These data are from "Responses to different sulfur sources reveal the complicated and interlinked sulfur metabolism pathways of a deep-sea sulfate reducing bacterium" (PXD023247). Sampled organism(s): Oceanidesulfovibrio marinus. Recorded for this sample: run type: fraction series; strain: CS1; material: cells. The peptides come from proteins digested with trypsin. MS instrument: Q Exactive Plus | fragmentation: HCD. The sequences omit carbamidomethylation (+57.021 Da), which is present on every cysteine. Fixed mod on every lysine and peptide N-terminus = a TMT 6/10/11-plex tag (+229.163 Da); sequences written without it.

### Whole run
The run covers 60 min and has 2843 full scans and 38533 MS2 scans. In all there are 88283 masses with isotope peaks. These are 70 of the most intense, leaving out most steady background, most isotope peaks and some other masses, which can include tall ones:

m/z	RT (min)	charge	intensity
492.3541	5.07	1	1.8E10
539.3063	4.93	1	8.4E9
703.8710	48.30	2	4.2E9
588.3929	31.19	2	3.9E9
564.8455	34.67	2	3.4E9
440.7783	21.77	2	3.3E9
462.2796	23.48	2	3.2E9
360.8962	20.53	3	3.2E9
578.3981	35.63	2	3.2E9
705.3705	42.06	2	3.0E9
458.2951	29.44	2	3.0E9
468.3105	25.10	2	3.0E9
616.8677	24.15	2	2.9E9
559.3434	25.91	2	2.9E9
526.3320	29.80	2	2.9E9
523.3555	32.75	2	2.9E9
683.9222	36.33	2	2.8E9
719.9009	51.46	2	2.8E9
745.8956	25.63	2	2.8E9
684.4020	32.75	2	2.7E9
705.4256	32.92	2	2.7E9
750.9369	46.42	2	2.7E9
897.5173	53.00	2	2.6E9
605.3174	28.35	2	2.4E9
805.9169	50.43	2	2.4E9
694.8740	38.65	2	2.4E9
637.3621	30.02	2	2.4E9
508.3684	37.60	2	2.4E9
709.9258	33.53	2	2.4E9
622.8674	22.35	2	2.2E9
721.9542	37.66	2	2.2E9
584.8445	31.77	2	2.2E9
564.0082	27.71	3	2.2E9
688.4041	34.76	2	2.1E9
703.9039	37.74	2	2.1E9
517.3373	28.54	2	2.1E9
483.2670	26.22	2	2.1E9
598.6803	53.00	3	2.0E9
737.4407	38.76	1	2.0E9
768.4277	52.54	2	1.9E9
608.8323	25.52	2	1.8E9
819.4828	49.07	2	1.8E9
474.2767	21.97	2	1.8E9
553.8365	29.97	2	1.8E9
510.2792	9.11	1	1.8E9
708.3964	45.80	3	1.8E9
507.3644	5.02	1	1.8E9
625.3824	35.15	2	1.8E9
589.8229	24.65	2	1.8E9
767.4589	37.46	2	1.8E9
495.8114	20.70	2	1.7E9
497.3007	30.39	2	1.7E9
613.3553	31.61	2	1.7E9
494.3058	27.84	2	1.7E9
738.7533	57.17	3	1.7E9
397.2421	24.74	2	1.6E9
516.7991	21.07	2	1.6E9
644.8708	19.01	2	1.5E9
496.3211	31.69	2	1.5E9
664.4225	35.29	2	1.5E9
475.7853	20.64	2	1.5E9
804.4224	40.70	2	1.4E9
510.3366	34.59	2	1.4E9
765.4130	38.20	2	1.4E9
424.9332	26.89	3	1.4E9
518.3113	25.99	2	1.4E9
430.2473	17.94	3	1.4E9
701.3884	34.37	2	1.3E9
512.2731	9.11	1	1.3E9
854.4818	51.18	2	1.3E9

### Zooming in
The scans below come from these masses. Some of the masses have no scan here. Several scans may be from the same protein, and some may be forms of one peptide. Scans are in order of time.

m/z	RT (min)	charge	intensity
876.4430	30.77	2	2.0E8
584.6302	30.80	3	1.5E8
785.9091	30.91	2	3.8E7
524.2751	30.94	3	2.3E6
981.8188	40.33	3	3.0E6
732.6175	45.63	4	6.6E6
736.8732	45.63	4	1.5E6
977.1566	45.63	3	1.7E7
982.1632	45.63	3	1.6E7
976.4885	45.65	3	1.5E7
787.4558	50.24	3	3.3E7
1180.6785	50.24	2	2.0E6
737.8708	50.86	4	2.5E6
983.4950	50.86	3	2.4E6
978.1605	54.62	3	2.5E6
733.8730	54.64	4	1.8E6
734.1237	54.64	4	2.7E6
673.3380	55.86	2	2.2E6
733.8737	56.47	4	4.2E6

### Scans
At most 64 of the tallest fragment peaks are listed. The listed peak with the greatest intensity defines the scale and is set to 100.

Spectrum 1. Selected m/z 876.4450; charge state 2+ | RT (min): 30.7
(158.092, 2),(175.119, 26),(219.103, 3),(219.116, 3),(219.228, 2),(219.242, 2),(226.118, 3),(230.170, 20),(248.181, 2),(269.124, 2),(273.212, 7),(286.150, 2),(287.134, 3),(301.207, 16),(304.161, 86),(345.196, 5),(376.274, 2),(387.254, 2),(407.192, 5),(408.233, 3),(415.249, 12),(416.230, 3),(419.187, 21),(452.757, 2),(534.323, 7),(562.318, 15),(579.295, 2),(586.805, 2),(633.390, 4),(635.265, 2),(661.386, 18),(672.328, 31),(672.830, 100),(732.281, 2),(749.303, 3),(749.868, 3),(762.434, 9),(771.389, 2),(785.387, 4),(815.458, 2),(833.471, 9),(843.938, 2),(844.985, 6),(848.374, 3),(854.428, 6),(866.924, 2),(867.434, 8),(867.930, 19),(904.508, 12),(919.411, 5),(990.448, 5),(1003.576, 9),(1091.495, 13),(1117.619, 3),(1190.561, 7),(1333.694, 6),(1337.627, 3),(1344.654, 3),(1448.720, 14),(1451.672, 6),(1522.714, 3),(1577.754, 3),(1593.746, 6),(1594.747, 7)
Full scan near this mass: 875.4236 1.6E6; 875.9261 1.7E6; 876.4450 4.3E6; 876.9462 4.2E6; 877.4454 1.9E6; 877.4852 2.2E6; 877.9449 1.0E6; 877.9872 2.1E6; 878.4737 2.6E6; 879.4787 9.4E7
Possible identities:
1) ANFVTAAVNTDDER (0.99)
Ion assignments: 175.119 -> y1 +R | 304.161 -> y2 +E | 419.187 -> y3 +D | 635.265 -> y5 +TD | 749.303 -> y6 +N | 848.374 -> y7 +V | 919.411 -> y8 +A | 990.448 -> y9 +A | 1091.495 -> y10 +T | 1190.561 -> y11 +V | 1337.627 -> y12 +F | 1451.672 -> y13 +N | 301.207 -> b1 +A | 415.249 -> b2 +N | 562.318 -> b3 +F | 661.386 -> b4 +V | 762.434 -> b5 +T | 833.471 -> b6 +A | 904.508 -> b7 +A | 1003.576 -> b8 +V | 1117.619 -> b9 +N | 1333.694 -> b11 +TD | 1448.720 -> b12 +D | 1577.754 -> b13 +E | 158.092 -> y1-NH3 | 286.150 -> y2-H2O | 287.134 -> y2-NH3 | 732.281 -> y6-NH3 | 815.458 -> b6-H2O | 273.212 -> a1 | 387.254 -> a2 | 534.323 -> a3 | 633.390 -> a4 | 867.434 -> precursor-H2O 2+ | 867.930 -> precursor-NH3 2+ | 230.170 -> tag ion

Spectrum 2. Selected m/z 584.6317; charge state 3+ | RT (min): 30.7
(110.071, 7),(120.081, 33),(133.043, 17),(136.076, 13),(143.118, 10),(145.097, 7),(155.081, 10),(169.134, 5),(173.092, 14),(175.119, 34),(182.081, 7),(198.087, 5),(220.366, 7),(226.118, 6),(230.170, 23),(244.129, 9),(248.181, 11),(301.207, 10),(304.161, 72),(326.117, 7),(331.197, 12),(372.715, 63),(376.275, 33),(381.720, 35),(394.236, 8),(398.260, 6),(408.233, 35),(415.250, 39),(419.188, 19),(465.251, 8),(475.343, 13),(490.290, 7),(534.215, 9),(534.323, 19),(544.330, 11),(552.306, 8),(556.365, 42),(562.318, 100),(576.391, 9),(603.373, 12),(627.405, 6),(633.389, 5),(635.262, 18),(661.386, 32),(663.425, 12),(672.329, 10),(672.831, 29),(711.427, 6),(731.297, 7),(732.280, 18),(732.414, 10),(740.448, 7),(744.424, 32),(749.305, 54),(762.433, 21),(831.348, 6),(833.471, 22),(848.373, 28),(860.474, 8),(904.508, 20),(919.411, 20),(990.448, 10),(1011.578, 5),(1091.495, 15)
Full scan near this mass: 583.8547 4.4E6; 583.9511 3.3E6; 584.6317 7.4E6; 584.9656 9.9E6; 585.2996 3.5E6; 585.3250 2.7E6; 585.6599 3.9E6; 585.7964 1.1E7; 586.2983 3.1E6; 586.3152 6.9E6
The same neutral mass as scan 1, in a different charge state and at about the same time. The peaks in common include that scan's y2, y3, y5, y6, y7, y8, y9 and y10.
Possible identities:
1) ANFVTAAVNTDDER (0.99)
Ion assignments: 175.119 -> y1 +R | 304.161 -> y2 +E | 419.188 -> y3 +D | 534.215 -> y4 +D | 635.262 -> y5 +T | 749.305 -> y6 +N | 848.373 -> y7 +V | 919.411 -> y8 +A | 990.448 -> y9 +A | 1091.495 -> y10 +T | 301.207 -> b1 +A | 415.250 -> b2 +N | 562.318 -> b3 +F | 661.386 -> b4 +V | 762.433 -> b5 +T | 833.471 -> b6 +A | 904.508 -> b7 +A | 731.297 -> y6-H2O | 732.280 -> y6-NH3 | 831.348 -> y7-NH3 | 744.424 -> b5-H2O | 534.323 -> a3 | 633.389 -> a4 | 145.097 -> int. TA-CO | 155.081 -> int. TA-H2O | 173.092 -> int. TA | 226.118 -> int. TAA-H2O | 244.129 -> int. TAA | 120.081 -> imm(F) | 230.170 -> tag ion

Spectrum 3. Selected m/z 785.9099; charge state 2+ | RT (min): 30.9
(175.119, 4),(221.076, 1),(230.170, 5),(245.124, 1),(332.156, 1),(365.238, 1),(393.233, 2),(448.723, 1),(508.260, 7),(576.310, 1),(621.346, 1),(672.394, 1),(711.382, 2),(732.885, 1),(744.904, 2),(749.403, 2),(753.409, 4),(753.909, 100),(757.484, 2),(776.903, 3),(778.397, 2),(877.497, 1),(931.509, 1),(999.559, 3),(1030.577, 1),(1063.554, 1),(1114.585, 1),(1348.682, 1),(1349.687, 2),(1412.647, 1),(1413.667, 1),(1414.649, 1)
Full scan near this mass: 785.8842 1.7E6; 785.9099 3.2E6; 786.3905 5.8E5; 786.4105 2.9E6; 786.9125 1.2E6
Possible identities:
1) YDLQM[Oxidation]VVQSSR (0.99)
Ion assignments: 175.119 -> y1 +R | 576.310 -> y5 | 1063.554 -> y9 | 393.233 -> b1 +Y | 508.260 -> b2 +D | 621.346 -> b3 +L | 749.403 -> b4 +Q | 245.124 -> y2-NH3 | 332.156 -> y3-NH3 | 999.559 -> y9-CH4SO | 1114.585 -> y10-CH4SO | 931.509 -> b6-CH4SO | 1030.577 -> b7-CH4SO | 365.238 -> a1 | 753.909 -> precursor-CH4SO 2+ | 776.903 -> precursor-H2O 2+ | 230.170 -> tag ion

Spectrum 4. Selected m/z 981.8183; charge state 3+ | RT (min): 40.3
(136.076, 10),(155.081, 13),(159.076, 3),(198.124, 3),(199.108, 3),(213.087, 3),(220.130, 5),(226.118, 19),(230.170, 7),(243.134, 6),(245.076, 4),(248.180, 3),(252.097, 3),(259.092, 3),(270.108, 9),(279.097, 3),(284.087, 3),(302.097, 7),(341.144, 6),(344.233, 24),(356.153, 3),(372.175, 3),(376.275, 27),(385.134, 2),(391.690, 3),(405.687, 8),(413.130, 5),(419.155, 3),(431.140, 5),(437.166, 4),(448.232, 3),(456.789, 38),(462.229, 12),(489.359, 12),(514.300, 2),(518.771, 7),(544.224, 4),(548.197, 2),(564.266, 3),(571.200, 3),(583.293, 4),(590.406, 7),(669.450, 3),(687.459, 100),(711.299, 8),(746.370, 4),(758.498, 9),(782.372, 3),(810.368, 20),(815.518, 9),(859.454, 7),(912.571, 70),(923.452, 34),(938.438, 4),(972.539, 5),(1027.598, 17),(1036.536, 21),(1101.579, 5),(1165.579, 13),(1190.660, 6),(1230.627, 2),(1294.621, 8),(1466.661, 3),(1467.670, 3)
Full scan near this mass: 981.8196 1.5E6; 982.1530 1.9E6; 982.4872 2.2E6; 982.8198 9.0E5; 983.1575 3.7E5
Possible identities:
1) SSCM[Oxidation]VILEEGDEGTYDPGAPTLK (0.99)
Ion assignments: 376.275 -> y1 +K | 489.359 -> y2 +L | 590.406 -> y3 +T | 687.459 -> y4 +P | 344.233 -> y4 2+ | 758.498 -> y5 +A | 815.518 -> y6 +G | 912.571 -> y7 +P | 456.789 -> y7 2+ | 1027.598 -> y8 +D | 514.300 -> y8 2+ | 1190.660 -> y9 +Y | 564.266 -> b3 +SSC | 711.299 -> b4 +M[Oxidation] | 810.368 -> b5 +V | 923.452 -> b6 +I | 1036.536 -> b7 +L | 1165.579 -> b8 +E | 1294.621 -> b9 +E | 1466.661 -> b11 +GD | 669.450 -> y4-H2O | 746.370 -> b5-CH4SO | 859.454 -> b6-CH4SO | 972.539 -> b7-CH4SO | 1101.579 -> b8-CH4SO | 1230.627 -> b9-CH4SO | 782.372 -> a5 | 155.081 -> int. PG | 159.076 -> int. GT | 199.108 -> int. PT | 213.087 -> int. DP | 226.118 -> int. PGA | 243.134 -> int. LE | 245.076 -> int. DE | 259.092 -> int. EE | 270.108 -> int. DPG | 279.097 -> int. YD | 284.087 -> int. EGD-H2O | 302.097 -> int. EGD | 341.144 -> int. DPGA | 372.175 -> int. LEE | 431.140 -> int. EEGD | 437.166 -> int. GTYD | 136.076 -> imm(Y) | 230.170 -> tag ion | 1467.670 -> b11 isotope

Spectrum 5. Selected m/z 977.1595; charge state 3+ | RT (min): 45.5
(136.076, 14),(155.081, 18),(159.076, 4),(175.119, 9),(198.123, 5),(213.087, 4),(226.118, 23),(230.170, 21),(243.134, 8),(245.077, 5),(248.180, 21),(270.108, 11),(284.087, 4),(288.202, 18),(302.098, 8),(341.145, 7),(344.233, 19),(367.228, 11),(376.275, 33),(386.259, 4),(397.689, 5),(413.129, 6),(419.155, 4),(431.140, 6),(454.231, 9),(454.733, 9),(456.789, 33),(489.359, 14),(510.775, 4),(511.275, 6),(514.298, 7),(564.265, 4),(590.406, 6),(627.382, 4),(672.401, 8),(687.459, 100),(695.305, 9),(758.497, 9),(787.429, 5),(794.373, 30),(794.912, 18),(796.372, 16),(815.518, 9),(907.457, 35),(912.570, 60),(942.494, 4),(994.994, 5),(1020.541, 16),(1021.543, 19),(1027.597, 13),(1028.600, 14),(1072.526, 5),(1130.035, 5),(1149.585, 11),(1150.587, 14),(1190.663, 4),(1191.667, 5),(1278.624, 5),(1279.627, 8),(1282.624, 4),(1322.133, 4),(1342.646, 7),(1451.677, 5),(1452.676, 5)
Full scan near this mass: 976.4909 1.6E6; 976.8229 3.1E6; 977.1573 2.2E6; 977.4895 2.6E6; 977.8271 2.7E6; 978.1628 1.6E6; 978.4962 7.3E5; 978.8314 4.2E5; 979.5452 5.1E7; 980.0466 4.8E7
Possible identities:
1) SSCMVILEEGDEGTYDPGAPTLK selected as M+2 (0.99)
Ion assignments: 376.275 -> y1 +K | 489.359 -> y2 +L | 590.406 -> y3 +T | 687.459 -> y4 +P | 344.233 -> y4 2+ | 758.497 -> y5 +A | 815.518 -> y6 +G | 912.570 -> y7 +P | 456.789 -> y7 2+ | 1027.597 -> y8 +D | 514.298 -> y8 2+ | 1190.663 -> y9 +Y | 564.265 -> b3 +SSC | 695.305 -> b4 +M | 794.373 -> b5 +V | 907.457 -> b6 +I | 1020.541 -> b7 +L | 1149.585 -> b8 +E | 1278.624 -> b9 +E | 155.081 -> int. PG | 159.076 -> int. GT | 213.087 -> int. DP | 226.118 -> int. PGA | 243.134 -> int. LE | 245.077 -> int. DE | 270.108 -> int. DPG | 284.087 -> int. EGD-H2O | 302.098 -> int. EGD | 341.145 -> int. DPGA | 431.140 -> int. EEGD | 136.076 -> imm(Y) | 230.170 -> tag ion | 1021.543 -> b7 isotope | 1028.600 -> y8 isotope | 1150.587 -> b8 isotope | 1191.667 -> y9 isotope | 1279.627 -> b9 isotope

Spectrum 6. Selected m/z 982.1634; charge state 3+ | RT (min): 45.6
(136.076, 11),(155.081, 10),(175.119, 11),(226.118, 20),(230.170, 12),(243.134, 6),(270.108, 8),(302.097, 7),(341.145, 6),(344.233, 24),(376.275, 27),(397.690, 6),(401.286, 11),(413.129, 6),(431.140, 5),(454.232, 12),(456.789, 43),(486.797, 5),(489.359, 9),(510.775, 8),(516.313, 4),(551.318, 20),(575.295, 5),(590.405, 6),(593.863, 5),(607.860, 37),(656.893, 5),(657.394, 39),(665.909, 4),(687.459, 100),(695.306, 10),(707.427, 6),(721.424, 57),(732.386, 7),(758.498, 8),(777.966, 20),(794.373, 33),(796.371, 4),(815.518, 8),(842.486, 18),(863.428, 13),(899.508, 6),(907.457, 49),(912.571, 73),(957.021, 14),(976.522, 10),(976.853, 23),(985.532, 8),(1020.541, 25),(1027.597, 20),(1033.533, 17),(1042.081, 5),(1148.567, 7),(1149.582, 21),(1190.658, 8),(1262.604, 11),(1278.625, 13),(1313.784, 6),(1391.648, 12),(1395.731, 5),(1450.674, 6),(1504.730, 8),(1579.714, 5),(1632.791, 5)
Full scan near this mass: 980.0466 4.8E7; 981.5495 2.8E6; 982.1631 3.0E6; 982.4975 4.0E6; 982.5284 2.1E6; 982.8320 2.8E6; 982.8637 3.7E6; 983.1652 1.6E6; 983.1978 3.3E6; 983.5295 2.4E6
Possible identities:
1) SSCMVILEEGDEGTYDP[Oxidation]GAPTLK selected as M+1 (0.90)
Ion assignments: 376.275 -> y1 +K | 489.359 -> y2 +L | 590.405 -> y3 +T | 687.459 -> y4 +P | 344.233 -> y4 2+ | 758.498 -> y5 +A | 815.518 -> y6 +G | 695.306 -> b4 | 794.373 -> b5 +V | 907.457 -> b6 +I | 1020.541 -> b7 +L | 1149.582 -> b8 +E | 1278.625 -> b9 +E | 1450.674 -> b11 +GD | 1579.714 -> b12 +E | 226.118 -> int. GAP | 302.097 -> int. EGD | 431.140 -> int. EEGD | 136.076 -> imm(Y) | 230.170 -> tag ion

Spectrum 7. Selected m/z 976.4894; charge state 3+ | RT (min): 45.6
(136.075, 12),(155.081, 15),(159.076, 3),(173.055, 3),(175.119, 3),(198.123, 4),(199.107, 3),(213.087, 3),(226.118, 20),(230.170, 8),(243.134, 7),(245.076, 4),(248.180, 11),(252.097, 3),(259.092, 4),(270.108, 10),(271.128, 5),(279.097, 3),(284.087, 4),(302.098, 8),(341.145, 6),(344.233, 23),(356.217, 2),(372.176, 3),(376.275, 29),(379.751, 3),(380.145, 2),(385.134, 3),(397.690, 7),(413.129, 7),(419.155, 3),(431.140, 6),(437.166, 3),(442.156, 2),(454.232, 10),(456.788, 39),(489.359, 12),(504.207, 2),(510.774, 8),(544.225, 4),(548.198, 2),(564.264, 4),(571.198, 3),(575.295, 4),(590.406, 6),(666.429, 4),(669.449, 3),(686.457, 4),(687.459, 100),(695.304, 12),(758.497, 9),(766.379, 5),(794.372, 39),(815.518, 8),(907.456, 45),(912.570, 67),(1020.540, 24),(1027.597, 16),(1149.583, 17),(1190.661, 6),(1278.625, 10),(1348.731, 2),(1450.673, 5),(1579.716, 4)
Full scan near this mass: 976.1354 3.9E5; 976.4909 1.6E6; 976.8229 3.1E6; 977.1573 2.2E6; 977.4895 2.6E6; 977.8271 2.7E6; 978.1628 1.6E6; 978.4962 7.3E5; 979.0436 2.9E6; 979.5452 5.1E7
Compared with scan 4, this peptide measures about 15.99 Da lighter. Shared peaks include that scan's y4, y4 2+, y5, y6, y7, y7 2+, y8 and y9. Moved by the same mass: that scan's b4 to 695.304, b5 to 794.372, b6 to 907.456, b7 to 1020.540, b8 to 1149.583.
Possible identities:
1) SSCMVILEEGDEGTYDPGAPTLK (0.99)
Ion assignments: 376.275 -> y1 +K | 489.359 -> y2 +L | 590.406 -> y3 +T | 687.459 -> y4 +P | 344.233 -> y4 2+ | 758.497 -> y5 +A | 379.751 -> y5 2+ | 815.518 -> y6 +G | 912.570 -> y7 +P | 456.788 -> y7 2+ | 1027.597 -> y8 +D | 1190.661 -> y9 +Y | 1348.731 -> y11 +GT | 564.264 -> b3 +SSC | 695.304 -> b4 +M | 794.372 -> b5 +V | 907.456 -> b6 +I | 1020.540 -> b7 +L | 1149.583 -> b8 +E | 1278.625 -> b9 +E | 1450.673 -> b11 +GD | 1579.716 -> b12 +E | 669.449 -> y4-H2O | 766.379 -> a5 | 155.081 -> int. PG | 159.076 -> int. GT | 173.055 -> int. GD | 199.107 -> int. PT | 213.087 -> int. DP | 226.118 -> int. PGA | 243.134 -> int. LE | 245.076 -> int. DE | 259.092 -> int. EE | 270.108 -> int. DPG | 279.097 -> int. YD | 284.087 -> int. EGD-H2O | 302.098 -> int. EGD | 341.145 -> int. DPGA | 356.217 -> int. ILE | 372.176 -> int. LEE | 380.145 -> int. TYD | 431.140 -> int. EEGD | 437.166 -> int. GTYD | 136.075 -> imm(Y) | 230.170 -> tag ion

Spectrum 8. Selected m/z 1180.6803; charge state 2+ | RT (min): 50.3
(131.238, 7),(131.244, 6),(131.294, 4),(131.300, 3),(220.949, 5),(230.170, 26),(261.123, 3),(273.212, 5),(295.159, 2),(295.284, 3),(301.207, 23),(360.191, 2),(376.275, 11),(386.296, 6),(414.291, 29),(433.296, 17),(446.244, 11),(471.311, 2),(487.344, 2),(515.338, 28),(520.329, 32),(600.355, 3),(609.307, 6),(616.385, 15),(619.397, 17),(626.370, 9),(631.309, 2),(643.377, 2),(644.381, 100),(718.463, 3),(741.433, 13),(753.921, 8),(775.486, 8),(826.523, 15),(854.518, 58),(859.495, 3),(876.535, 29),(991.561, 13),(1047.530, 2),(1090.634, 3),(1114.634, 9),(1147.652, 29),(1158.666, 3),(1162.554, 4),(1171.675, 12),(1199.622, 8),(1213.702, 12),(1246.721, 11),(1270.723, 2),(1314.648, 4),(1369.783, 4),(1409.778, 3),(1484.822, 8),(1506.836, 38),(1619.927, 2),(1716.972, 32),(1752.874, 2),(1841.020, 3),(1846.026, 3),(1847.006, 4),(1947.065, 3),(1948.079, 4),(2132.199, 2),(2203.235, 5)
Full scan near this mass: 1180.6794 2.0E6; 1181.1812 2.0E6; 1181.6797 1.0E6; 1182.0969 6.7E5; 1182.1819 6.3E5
Possible identities:
1) ALTEPLPYVGVDTGVVSGK (0.99)
Ion assignments: 376.275 -> y1 +K | 433.296 -> y2 +G | 520.329 -> y3 +S | 619.397 -> y4 +V | 718.463 -> y5 +V | 775.486 -> y6 +G | 876.535 -> y7 +T | 991.561 -> y8 +D | 1090.634 -> y9 +V | 1147.652 -> y10 +G | 1246.721 -> y11 +V | 1409.778 -> y12 +Y | 1506.836 -> y13 +P | 753.921 -> y13 2+ | 1619.927 -> y14 +L | 1716.972 -> y15 +P | 1846.026 -> y16 +E | 1947.065 -> y17 +T | 301.207 -> b1 +A | 414.291 -> b2 +L | 515.338 -> b3 +T | 644.381 -> b4 +E | 741.433 -> b5 +P | 854.518 -> b6 +L | 1114.634 -> b8 +PY | 1213.702 -> b9 +V | 1270.723 -> b10 +G | 1369.783 -> b11 +V | 1484.822 -> b12 +D | 1841.020 -> b16 | 626.370 -> b4-H2O | 273.212 -> a1 | 386.296 -> a2 | 487.344 -> a3 | 616.385 -> a4 | 826.523 -> a6 | 1171.675 -> precursor-H2O 2+ | 261.123 -> int. PY | 360.191 -> int. PYV | 631.309 -> int. PYVGVD | 230.170 -> tag ion | 1948.079 -> y17 isotope

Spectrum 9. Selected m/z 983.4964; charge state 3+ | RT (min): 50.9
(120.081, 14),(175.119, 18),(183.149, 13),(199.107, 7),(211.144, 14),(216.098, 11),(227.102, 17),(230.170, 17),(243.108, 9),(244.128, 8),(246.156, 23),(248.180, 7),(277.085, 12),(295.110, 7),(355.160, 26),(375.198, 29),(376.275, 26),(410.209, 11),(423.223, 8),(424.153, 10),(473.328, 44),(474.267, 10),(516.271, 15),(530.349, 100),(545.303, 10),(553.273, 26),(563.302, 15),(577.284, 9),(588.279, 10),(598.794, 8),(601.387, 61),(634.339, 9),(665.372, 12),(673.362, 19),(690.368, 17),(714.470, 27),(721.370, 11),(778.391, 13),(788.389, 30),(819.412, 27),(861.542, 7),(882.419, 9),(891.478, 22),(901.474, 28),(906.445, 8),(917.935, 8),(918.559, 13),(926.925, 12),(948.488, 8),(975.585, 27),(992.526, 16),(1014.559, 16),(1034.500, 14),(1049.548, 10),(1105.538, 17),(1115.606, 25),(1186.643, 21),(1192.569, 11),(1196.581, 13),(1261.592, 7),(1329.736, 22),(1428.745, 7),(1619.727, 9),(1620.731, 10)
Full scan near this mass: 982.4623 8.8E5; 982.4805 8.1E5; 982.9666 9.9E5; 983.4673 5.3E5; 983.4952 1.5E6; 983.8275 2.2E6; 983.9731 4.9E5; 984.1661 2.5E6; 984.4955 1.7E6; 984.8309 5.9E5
Possible identities:
1) AFDASGLTGM[Oxidation]FM[Oxidation]EPEQGGFLAGPK (0.99)
Ion assignments: 376.275 -> y1 +K | 473.328 -> y2 +P | 530.349 -> y3 +G | 601.387 -> y4 +A | 714.470 -> y5 +L | 861.542 -> y6 +F | 918.559 -> y7 +G | 975.585 -> y8 +G | 1329.736 -> y11 +PEQ | 665.372 -> y11 2+ | 563.302 -> b3 +AFD | 634.339 -> b4 +A | 721.370 -> b5 +S | 778.391 -> b6 +G | 891.478 -> b7 +L | 992.526 -> b8 +T | 1049.548 -> b9 +G | 1196.581 -> b10 +M[Oxidation] | 1619.727 -> b13 +FM[Oxidation]E | 1105.538 -> y19-H2O 2+ | 199.107 -> int. EP-CO | 216.098 -> int. ASG | 227.102 -> int. EP | 243.108 -> int. QGG | 277.085 -> int. M[Oxidation]E | 295.110 -> int. M[Oxidation]F | 355.160 -> int. PEQ | 424.153 -> int. FM[Oxidation]E | 120.081 -> imm(F) | 230.170 -> tag ion | 1620.731 -> b13 isotope

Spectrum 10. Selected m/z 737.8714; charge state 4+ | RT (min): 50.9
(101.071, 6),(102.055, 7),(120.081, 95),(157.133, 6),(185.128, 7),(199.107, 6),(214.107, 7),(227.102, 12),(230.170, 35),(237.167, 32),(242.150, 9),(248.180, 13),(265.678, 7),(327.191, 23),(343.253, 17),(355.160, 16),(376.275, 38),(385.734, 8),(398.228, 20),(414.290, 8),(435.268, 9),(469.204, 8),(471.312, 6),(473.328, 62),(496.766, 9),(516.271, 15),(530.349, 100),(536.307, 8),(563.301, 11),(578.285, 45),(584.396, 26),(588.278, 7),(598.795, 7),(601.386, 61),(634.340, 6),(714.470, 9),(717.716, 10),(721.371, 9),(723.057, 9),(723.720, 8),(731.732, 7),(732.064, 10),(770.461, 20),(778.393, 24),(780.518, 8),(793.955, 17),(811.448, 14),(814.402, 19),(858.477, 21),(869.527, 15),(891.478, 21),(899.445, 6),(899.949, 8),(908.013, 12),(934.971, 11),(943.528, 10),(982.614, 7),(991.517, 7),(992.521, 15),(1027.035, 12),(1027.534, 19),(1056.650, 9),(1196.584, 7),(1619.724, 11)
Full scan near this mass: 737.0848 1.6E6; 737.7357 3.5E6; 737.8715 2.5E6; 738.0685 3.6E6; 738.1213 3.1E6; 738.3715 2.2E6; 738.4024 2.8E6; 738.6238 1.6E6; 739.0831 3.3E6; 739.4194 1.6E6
Same neutral mass as scan 9, in a different charge state and at about the same time. Shared peaks include that scan's b8, b10, b13, y1, y2, y3, y4 and y5.
Possible identities:
1) AFDASGLTGM[Oxidation]FM[Oxidation]EPEQGGFLAGPK (0.99)
Ion assignments: 376.275 -> y1 +K | 473.328 -> y2 +P | 237.167 -> y2 2+ | 530.349 -> y3 +G | 265.678 -> y3 2+ | 601.386 -> y4 +A | 714.470 -> y5 +L | 563.301 -> b3 +AFD | 634.340 -> b4 +A | 721.371 -> b5 +S | 778.393 -> b6 +G | 891.478 -> b7 +L | 992.521 -> b8 +T | 1196.584 -> b10 +GM[Oxidation] | 1619.724 -> b13 +FM[Oxidation]E | 157.133 -> int. LA-CO | 185.128 -> int. LA | 199.107 -> int. EP-CO | 227.102 -> int. EP | 242.150 -> int. LAG | 355.160 -> int. PEQ | 469.204 -> int. PEQGG | 101.071 -> imm(Q) | 102.055 -> imm(E) | 120.081 -> imm(F) | 230.170 -> tag ion

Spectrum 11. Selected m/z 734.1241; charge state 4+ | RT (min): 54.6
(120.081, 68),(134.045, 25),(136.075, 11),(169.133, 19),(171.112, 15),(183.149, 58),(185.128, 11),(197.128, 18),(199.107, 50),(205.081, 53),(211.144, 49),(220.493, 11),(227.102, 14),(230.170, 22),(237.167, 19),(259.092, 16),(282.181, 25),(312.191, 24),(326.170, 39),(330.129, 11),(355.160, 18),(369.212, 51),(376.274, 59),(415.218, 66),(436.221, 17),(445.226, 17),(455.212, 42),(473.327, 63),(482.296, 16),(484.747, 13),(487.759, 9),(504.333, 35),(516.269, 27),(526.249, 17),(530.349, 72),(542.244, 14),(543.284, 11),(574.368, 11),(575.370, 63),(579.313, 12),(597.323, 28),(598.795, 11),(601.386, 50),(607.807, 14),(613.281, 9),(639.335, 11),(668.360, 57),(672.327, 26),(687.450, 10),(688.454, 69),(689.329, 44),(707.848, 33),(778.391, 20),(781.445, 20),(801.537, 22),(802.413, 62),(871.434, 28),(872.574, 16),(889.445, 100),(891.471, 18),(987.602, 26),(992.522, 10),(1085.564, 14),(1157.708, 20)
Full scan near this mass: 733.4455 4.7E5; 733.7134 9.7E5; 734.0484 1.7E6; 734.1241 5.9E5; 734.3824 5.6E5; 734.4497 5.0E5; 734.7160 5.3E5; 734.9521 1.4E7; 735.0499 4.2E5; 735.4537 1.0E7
Possible identities:
1) AFDASGLTGM[Oxidation]FMEPEQGGFLAGPK selected as M+1 (0.85)
Ion assignments: 376.274 -> y1 +K | 473.327 -> y2 +P | 237.167 -> y2 2+ | 530.349 -> y3 +G | 601.386 -> y4 +A | 778.391 -> b6 | 891.471 -> b7 +L | 992.522 -> b8 +T | 120.081 -> imm(F) | 230.170 -> tag ion

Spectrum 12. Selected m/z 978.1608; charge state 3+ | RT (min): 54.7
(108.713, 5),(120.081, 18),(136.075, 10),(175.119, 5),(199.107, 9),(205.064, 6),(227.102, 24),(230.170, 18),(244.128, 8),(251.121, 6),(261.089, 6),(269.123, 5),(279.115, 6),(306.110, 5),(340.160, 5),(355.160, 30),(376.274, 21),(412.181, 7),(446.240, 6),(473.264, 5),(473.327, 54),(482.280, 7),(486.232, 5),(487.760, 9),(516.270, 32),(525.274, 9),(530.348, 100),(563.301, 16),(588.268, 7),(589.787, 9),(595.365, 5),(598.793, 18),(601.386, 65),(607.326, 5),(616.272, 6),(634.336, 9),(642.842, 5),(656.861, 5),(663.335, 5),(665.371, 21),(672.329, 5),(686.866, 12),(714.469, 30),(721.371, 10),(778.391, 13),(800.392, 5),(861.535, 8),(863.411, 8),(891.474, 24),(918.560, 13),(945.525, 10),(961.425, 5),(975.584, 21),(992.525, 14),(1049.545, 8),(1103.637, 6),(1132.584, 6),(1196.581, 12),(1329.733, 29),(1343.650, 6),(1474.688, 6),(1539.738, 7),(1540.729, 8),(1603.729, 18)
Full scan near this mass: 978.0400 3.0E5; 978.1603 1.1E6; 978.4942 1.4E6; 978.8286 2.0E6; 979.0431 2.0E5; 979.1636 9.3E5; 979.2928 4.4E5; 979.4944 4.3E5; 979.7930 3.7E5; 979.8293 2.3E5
Against scan 10, the neutral mass is about 16.00 Da lighter. Recurring here: scan 10's b7, b8, b10, y1, y2, y3, y4 and y5. Shifted by that mass: scan 10's b13 to 1603.729.
Possible identities:
1) AFDASGLTGM[Oxidation]FMEPEQGGFLAGPK (0.99)
Ion assignments: 376.274 -> y1 +K | 473.327 -> y2 +P | 530.348 -> y3 +G | 601.386 -> y4 +A | 714.469 -> y5 +L | 861.535 -> y6 +F | 918.560 -> y7 +G | 975.584 -> y8 +G | 1103.637 -> y9 +Q | 1329.733 -> y11 +PE | 665.371 -> y11 2+ | 563.301 -> b3 +AFD | 634.336 -> b4 +A | 721.371 -> b5 +S | 778.391 -> b6 +G | 891.474 -> b7 +L | 992.525 -> b8 +T | 1049.545 -> b9 +G | 1196.581 -> b10 +M[Oxidation] | 1343.650 -> b11 +F | 1474.688 -> b12 +M | 1603.729 -> b13 +E | 656.861 -> y11-NH3 2+ | 1132.584 -> b10-CH4SO | 1539.738 -> b13-CH4SO | 199.107 -> int. EP-CO | 205.064 -> int. GM[Oxidation] | 227.102 -> int. EP | 251.121 -> int. FM-CO | 261.089 -> int. ME | 279.115 -> int. FM | 306.110 -> int. TGM[Oxidation] | 355.160 -> int. PEQ | 412.181 -> int. PEQG | 616.272 -> int. PEQGGF | 120.081 -> imm(F) | 230.170 -> tag ion | 1540.729 -> b13-CH4SO isotope

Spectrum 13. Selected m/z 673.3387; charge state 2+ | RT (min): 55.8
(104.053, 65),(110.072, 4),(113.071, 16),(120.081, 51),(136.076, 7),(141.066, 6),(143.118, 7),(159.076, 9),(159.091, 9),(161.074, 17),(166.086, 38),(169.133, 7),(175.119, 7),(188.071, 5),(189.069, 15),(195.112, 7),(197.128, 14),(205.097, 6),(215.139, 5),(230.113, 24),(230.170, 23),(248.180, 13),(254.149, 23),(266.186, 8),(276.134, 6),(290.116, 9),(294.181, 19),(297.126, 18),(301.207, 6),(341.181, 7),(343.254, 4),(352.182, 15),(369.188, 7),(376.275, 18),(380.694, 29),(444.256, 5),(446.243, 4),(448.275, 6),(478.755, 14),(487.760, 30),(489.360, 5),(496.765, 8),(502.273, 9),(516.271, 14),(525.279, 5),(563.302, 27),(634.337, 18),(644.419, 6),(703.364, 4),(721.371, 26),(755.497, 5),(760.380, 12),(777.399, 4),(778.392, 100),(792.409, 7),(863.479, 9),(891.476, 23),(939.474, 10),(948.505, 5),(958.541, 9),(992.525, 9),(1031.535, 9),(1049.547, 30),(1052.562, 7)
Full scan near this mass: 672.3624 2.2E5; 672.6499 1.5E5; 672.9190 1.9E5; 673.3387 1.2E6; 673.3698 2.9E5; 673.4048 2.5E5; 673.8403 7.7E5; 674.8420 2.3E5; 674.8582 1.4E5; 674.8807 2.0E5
Against scan 12, this peptide measures about 1586.80 Da lighter. Recurring here: scan 12's b3, b4, b5, b6, b7, b8 and b9.
Possible identities:
1) AFDASGLTGMF (0.99)
Ion assignments: 166.086 -> y1 +F | 297.126 -> y2 +M | 301.207 -> b1 +A | 448.275 -> b2 +F | 563.302 -> b3 +D | 634.337 -> b4 +A | 721.371 -> b5 +S | 778.392 -> b6 +G | 891.476 -> b7 +L | 992.525 -> b8 +T | 1049.547 -> b9 +G | 703.364 -> b5-H2O | 760.380 -> b6-H2O | 1031.535 -> b9-H2O | 863.479 -> a7 | 141.066 -> int. AS-H2O | 159.076 -> int. AS | 161.074 -> int. GM-CO | 189.069 -> int. GM | 197.128 -> int. LT-H2O | 215.139 -> int. LT | 290.116 -> int. TGM | 104.053 -> imm(M) | 120.081 -> imm(F) | 230.170 -> tag ion

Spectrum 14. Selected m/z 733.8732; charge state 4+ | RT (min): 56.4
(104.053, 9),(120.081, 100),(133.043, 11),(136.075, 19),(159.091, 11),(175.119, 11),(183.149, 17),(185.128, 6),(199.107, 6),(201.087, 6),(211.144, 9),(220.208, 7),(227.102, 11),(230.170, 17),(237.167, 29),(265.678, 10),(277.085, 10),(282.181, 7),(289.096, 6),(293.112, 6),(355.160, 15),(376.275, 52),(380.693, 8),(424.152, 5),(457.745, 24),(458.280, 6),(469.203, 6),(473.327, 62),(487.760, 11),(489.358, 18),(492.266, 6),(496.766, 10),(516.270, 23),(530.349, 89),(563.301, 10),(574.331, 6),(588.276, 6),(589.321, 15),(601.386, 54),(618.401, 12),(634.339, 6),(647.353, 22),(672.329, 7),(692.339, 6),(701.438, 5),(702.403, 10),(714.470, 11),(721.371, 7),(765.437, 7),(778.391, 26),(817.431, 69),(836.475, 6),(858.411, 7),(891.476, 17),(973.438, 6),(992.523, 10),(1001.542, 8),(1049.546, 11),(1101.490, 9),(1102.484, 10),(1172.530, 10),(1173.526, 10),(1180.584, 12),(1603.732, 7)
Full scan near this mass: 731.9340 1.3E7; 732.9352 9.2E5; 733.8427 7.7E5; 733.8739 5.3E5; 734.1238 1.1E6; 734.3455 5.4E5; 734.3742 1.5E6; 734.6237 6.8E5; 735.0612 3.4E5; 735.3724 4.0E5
The same neutral mass as scan 12, at another charge, but 2 min later. A modification may sit on another residue here, which would move the fragments between the two sites. Recurring here: scan 12's b8, b9, b13, y1, y2, y3, y4 and y5.
Possible identities:
1) AFDASGLTGMFM[Oxidation]EPEQGGFLAGPK (0.55)
2) AFDASGLTGM[Oxidation]FMEPEQGGFLAGPK (0.45)
The doubt is over which residue is modified.
Ion assignments, taking the likeliest candidate: 376.275 -> y1 +K | 473.327 -> y2 +P | 237.167 -> y2 2+ | 530.349 -> y3 +G | 265.678 -> y3 2+ | 601.386 -> y4 +A | 714.470 -> y5 +L | 563.301 -> b3 +AFD | 634.339 -> b4 +A | 721.371 -> b5 +S | 778.391 -> b6 +G | 891.476 -> b7 +L | 992.523 -> b8 +T | 1049.546 -> b9 +G | 1180.584 -> b10 +M | 1603.732 -> b13 +FM[Oxidation]E | 185.128 -> int. LA | 199.107 -> int. EP-CO | 227.102 -> int. EP | 277.085 -> int. M[Oxidation]E | 355.160 -> int. PEQ | 424.152 -> int. FM[Oxidation]E | 469.203 -> int. PEQGG | 104.053 -> imm(M) | 120.081 -> imm(F) | 230.170 -> tag ion

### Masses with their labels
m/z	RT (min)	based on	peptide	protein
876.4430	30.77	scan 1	ANFVTAAVNTDDER	Acyl-CoA dehydrogenase (A0ABX6NEM8)
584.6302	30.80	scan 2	ANFVTAAVNTDDER	Acyl-CoA dehydrogenase (A0ABX6NEM8)
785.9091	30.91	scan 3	YDLQM[Oxidation]VVQSSR	Acyl-CoA dehydrogenase (A0ABX6NEM8)
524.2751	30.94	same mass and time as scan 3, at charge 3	YDLQM[Oxidation]VVQSSR	Acyl-CoA dehydrogenase (A0ABX6NEM8)
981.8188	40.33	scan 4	SSCM[Oxidation]VILEEGDEGTYDPGAPTLK	Acyl-CoA dehydrogenase (A0ABX6NEM8)
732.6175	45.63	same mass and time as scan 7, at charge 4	SSCMVILEEGDEGTYDPGAPTLK	Acyl-CoA dehydrogenase (A0ABX6NEM8)
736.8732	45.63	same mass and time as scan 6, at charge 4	SSCMVILEEGDEGTYDP[Oxidation]GAPTLK selected as M+1	Acyl-CoA dehydrogenase (A0ABX6NEM8)
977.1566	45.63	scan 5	SSCMVILEEGDEGTYDPGAPTLK selected as M+2	Acyl-CoA dehydrogenase (A0ABX6NEM8)
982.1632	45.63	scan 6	SSCMVILEEGDEGTYDP[Oxidation]GAPTLK selected as M+1	Acyl-CoA dehydrogenase (A0ABX6NEM8)
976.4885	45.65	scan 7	SSCMVILEEGDEGTYDPGAPTLK	Acyl-CoA dehydrogenase (A0ABX6NEM8)
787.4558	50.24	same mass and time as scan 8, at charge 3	ALTEPLPYVGVDTGVVSGK	Acyl-CoA dehydrogenase (A0ABX6NEM8)
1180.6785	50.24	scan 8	ALTEPLPYVGVDTGVVSGK	Acyl-CoA dehydrogenase (A0ABX6NEM8)
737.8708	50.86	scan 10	AFDASGLTGM[Oxidation]FM[Oxidation]EPEQGGFLAGPK	Acyl-CoA dehydrogenase (A0ABX6NEM8)
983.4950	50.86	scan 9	AFDASGLTGM[Oxidation]FM[Oxidation]EPEQGGFLAGPK	Acyl-CoA dehydrogenase (A0ABX6NEM8)
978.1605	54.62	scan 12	AFDASGLTGM[Oxidation]FMEPEQGGFLAGPK	Acyl-CoA dehydrogenase (A0ABX6NEM8)
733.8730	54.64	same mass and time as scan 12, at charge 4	AFDASGLTGM[Oxidation]FMEPEQGGFLAGPK	Acyl-CoA dehydrogenase (A0ABX6NEM8)
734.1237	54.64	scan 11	AFDASGLTGM[Oxidation]FMEPEQGGFLAGPK selected as M+1	Acyl-CoA dehydrogenase (A0ABX6NEM8)
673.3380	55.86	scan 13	AFDASGLTGMF	Acyl-CoA dehydrogenase (A0ABX6NEM8)
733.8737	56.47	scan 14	AFDASGLTGMFM[Oxidation]EPEQGGFLAGPK (site uncertain)	Acyl-CoA dehydrogenase (A0ABX6NEM8)

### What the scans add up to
- Scans 1, 2, 3, 4, 5, 6, 7, 8, 9, 10, 11, 12, 13 and 14: 6 peptides of Acyl-CoA dehydrogenase (E8L03_08910, A0ABX6NEM8). These scans cover residues 23-33, 64-87, 152-170, 199-212 and 215-237 of its 700 residues.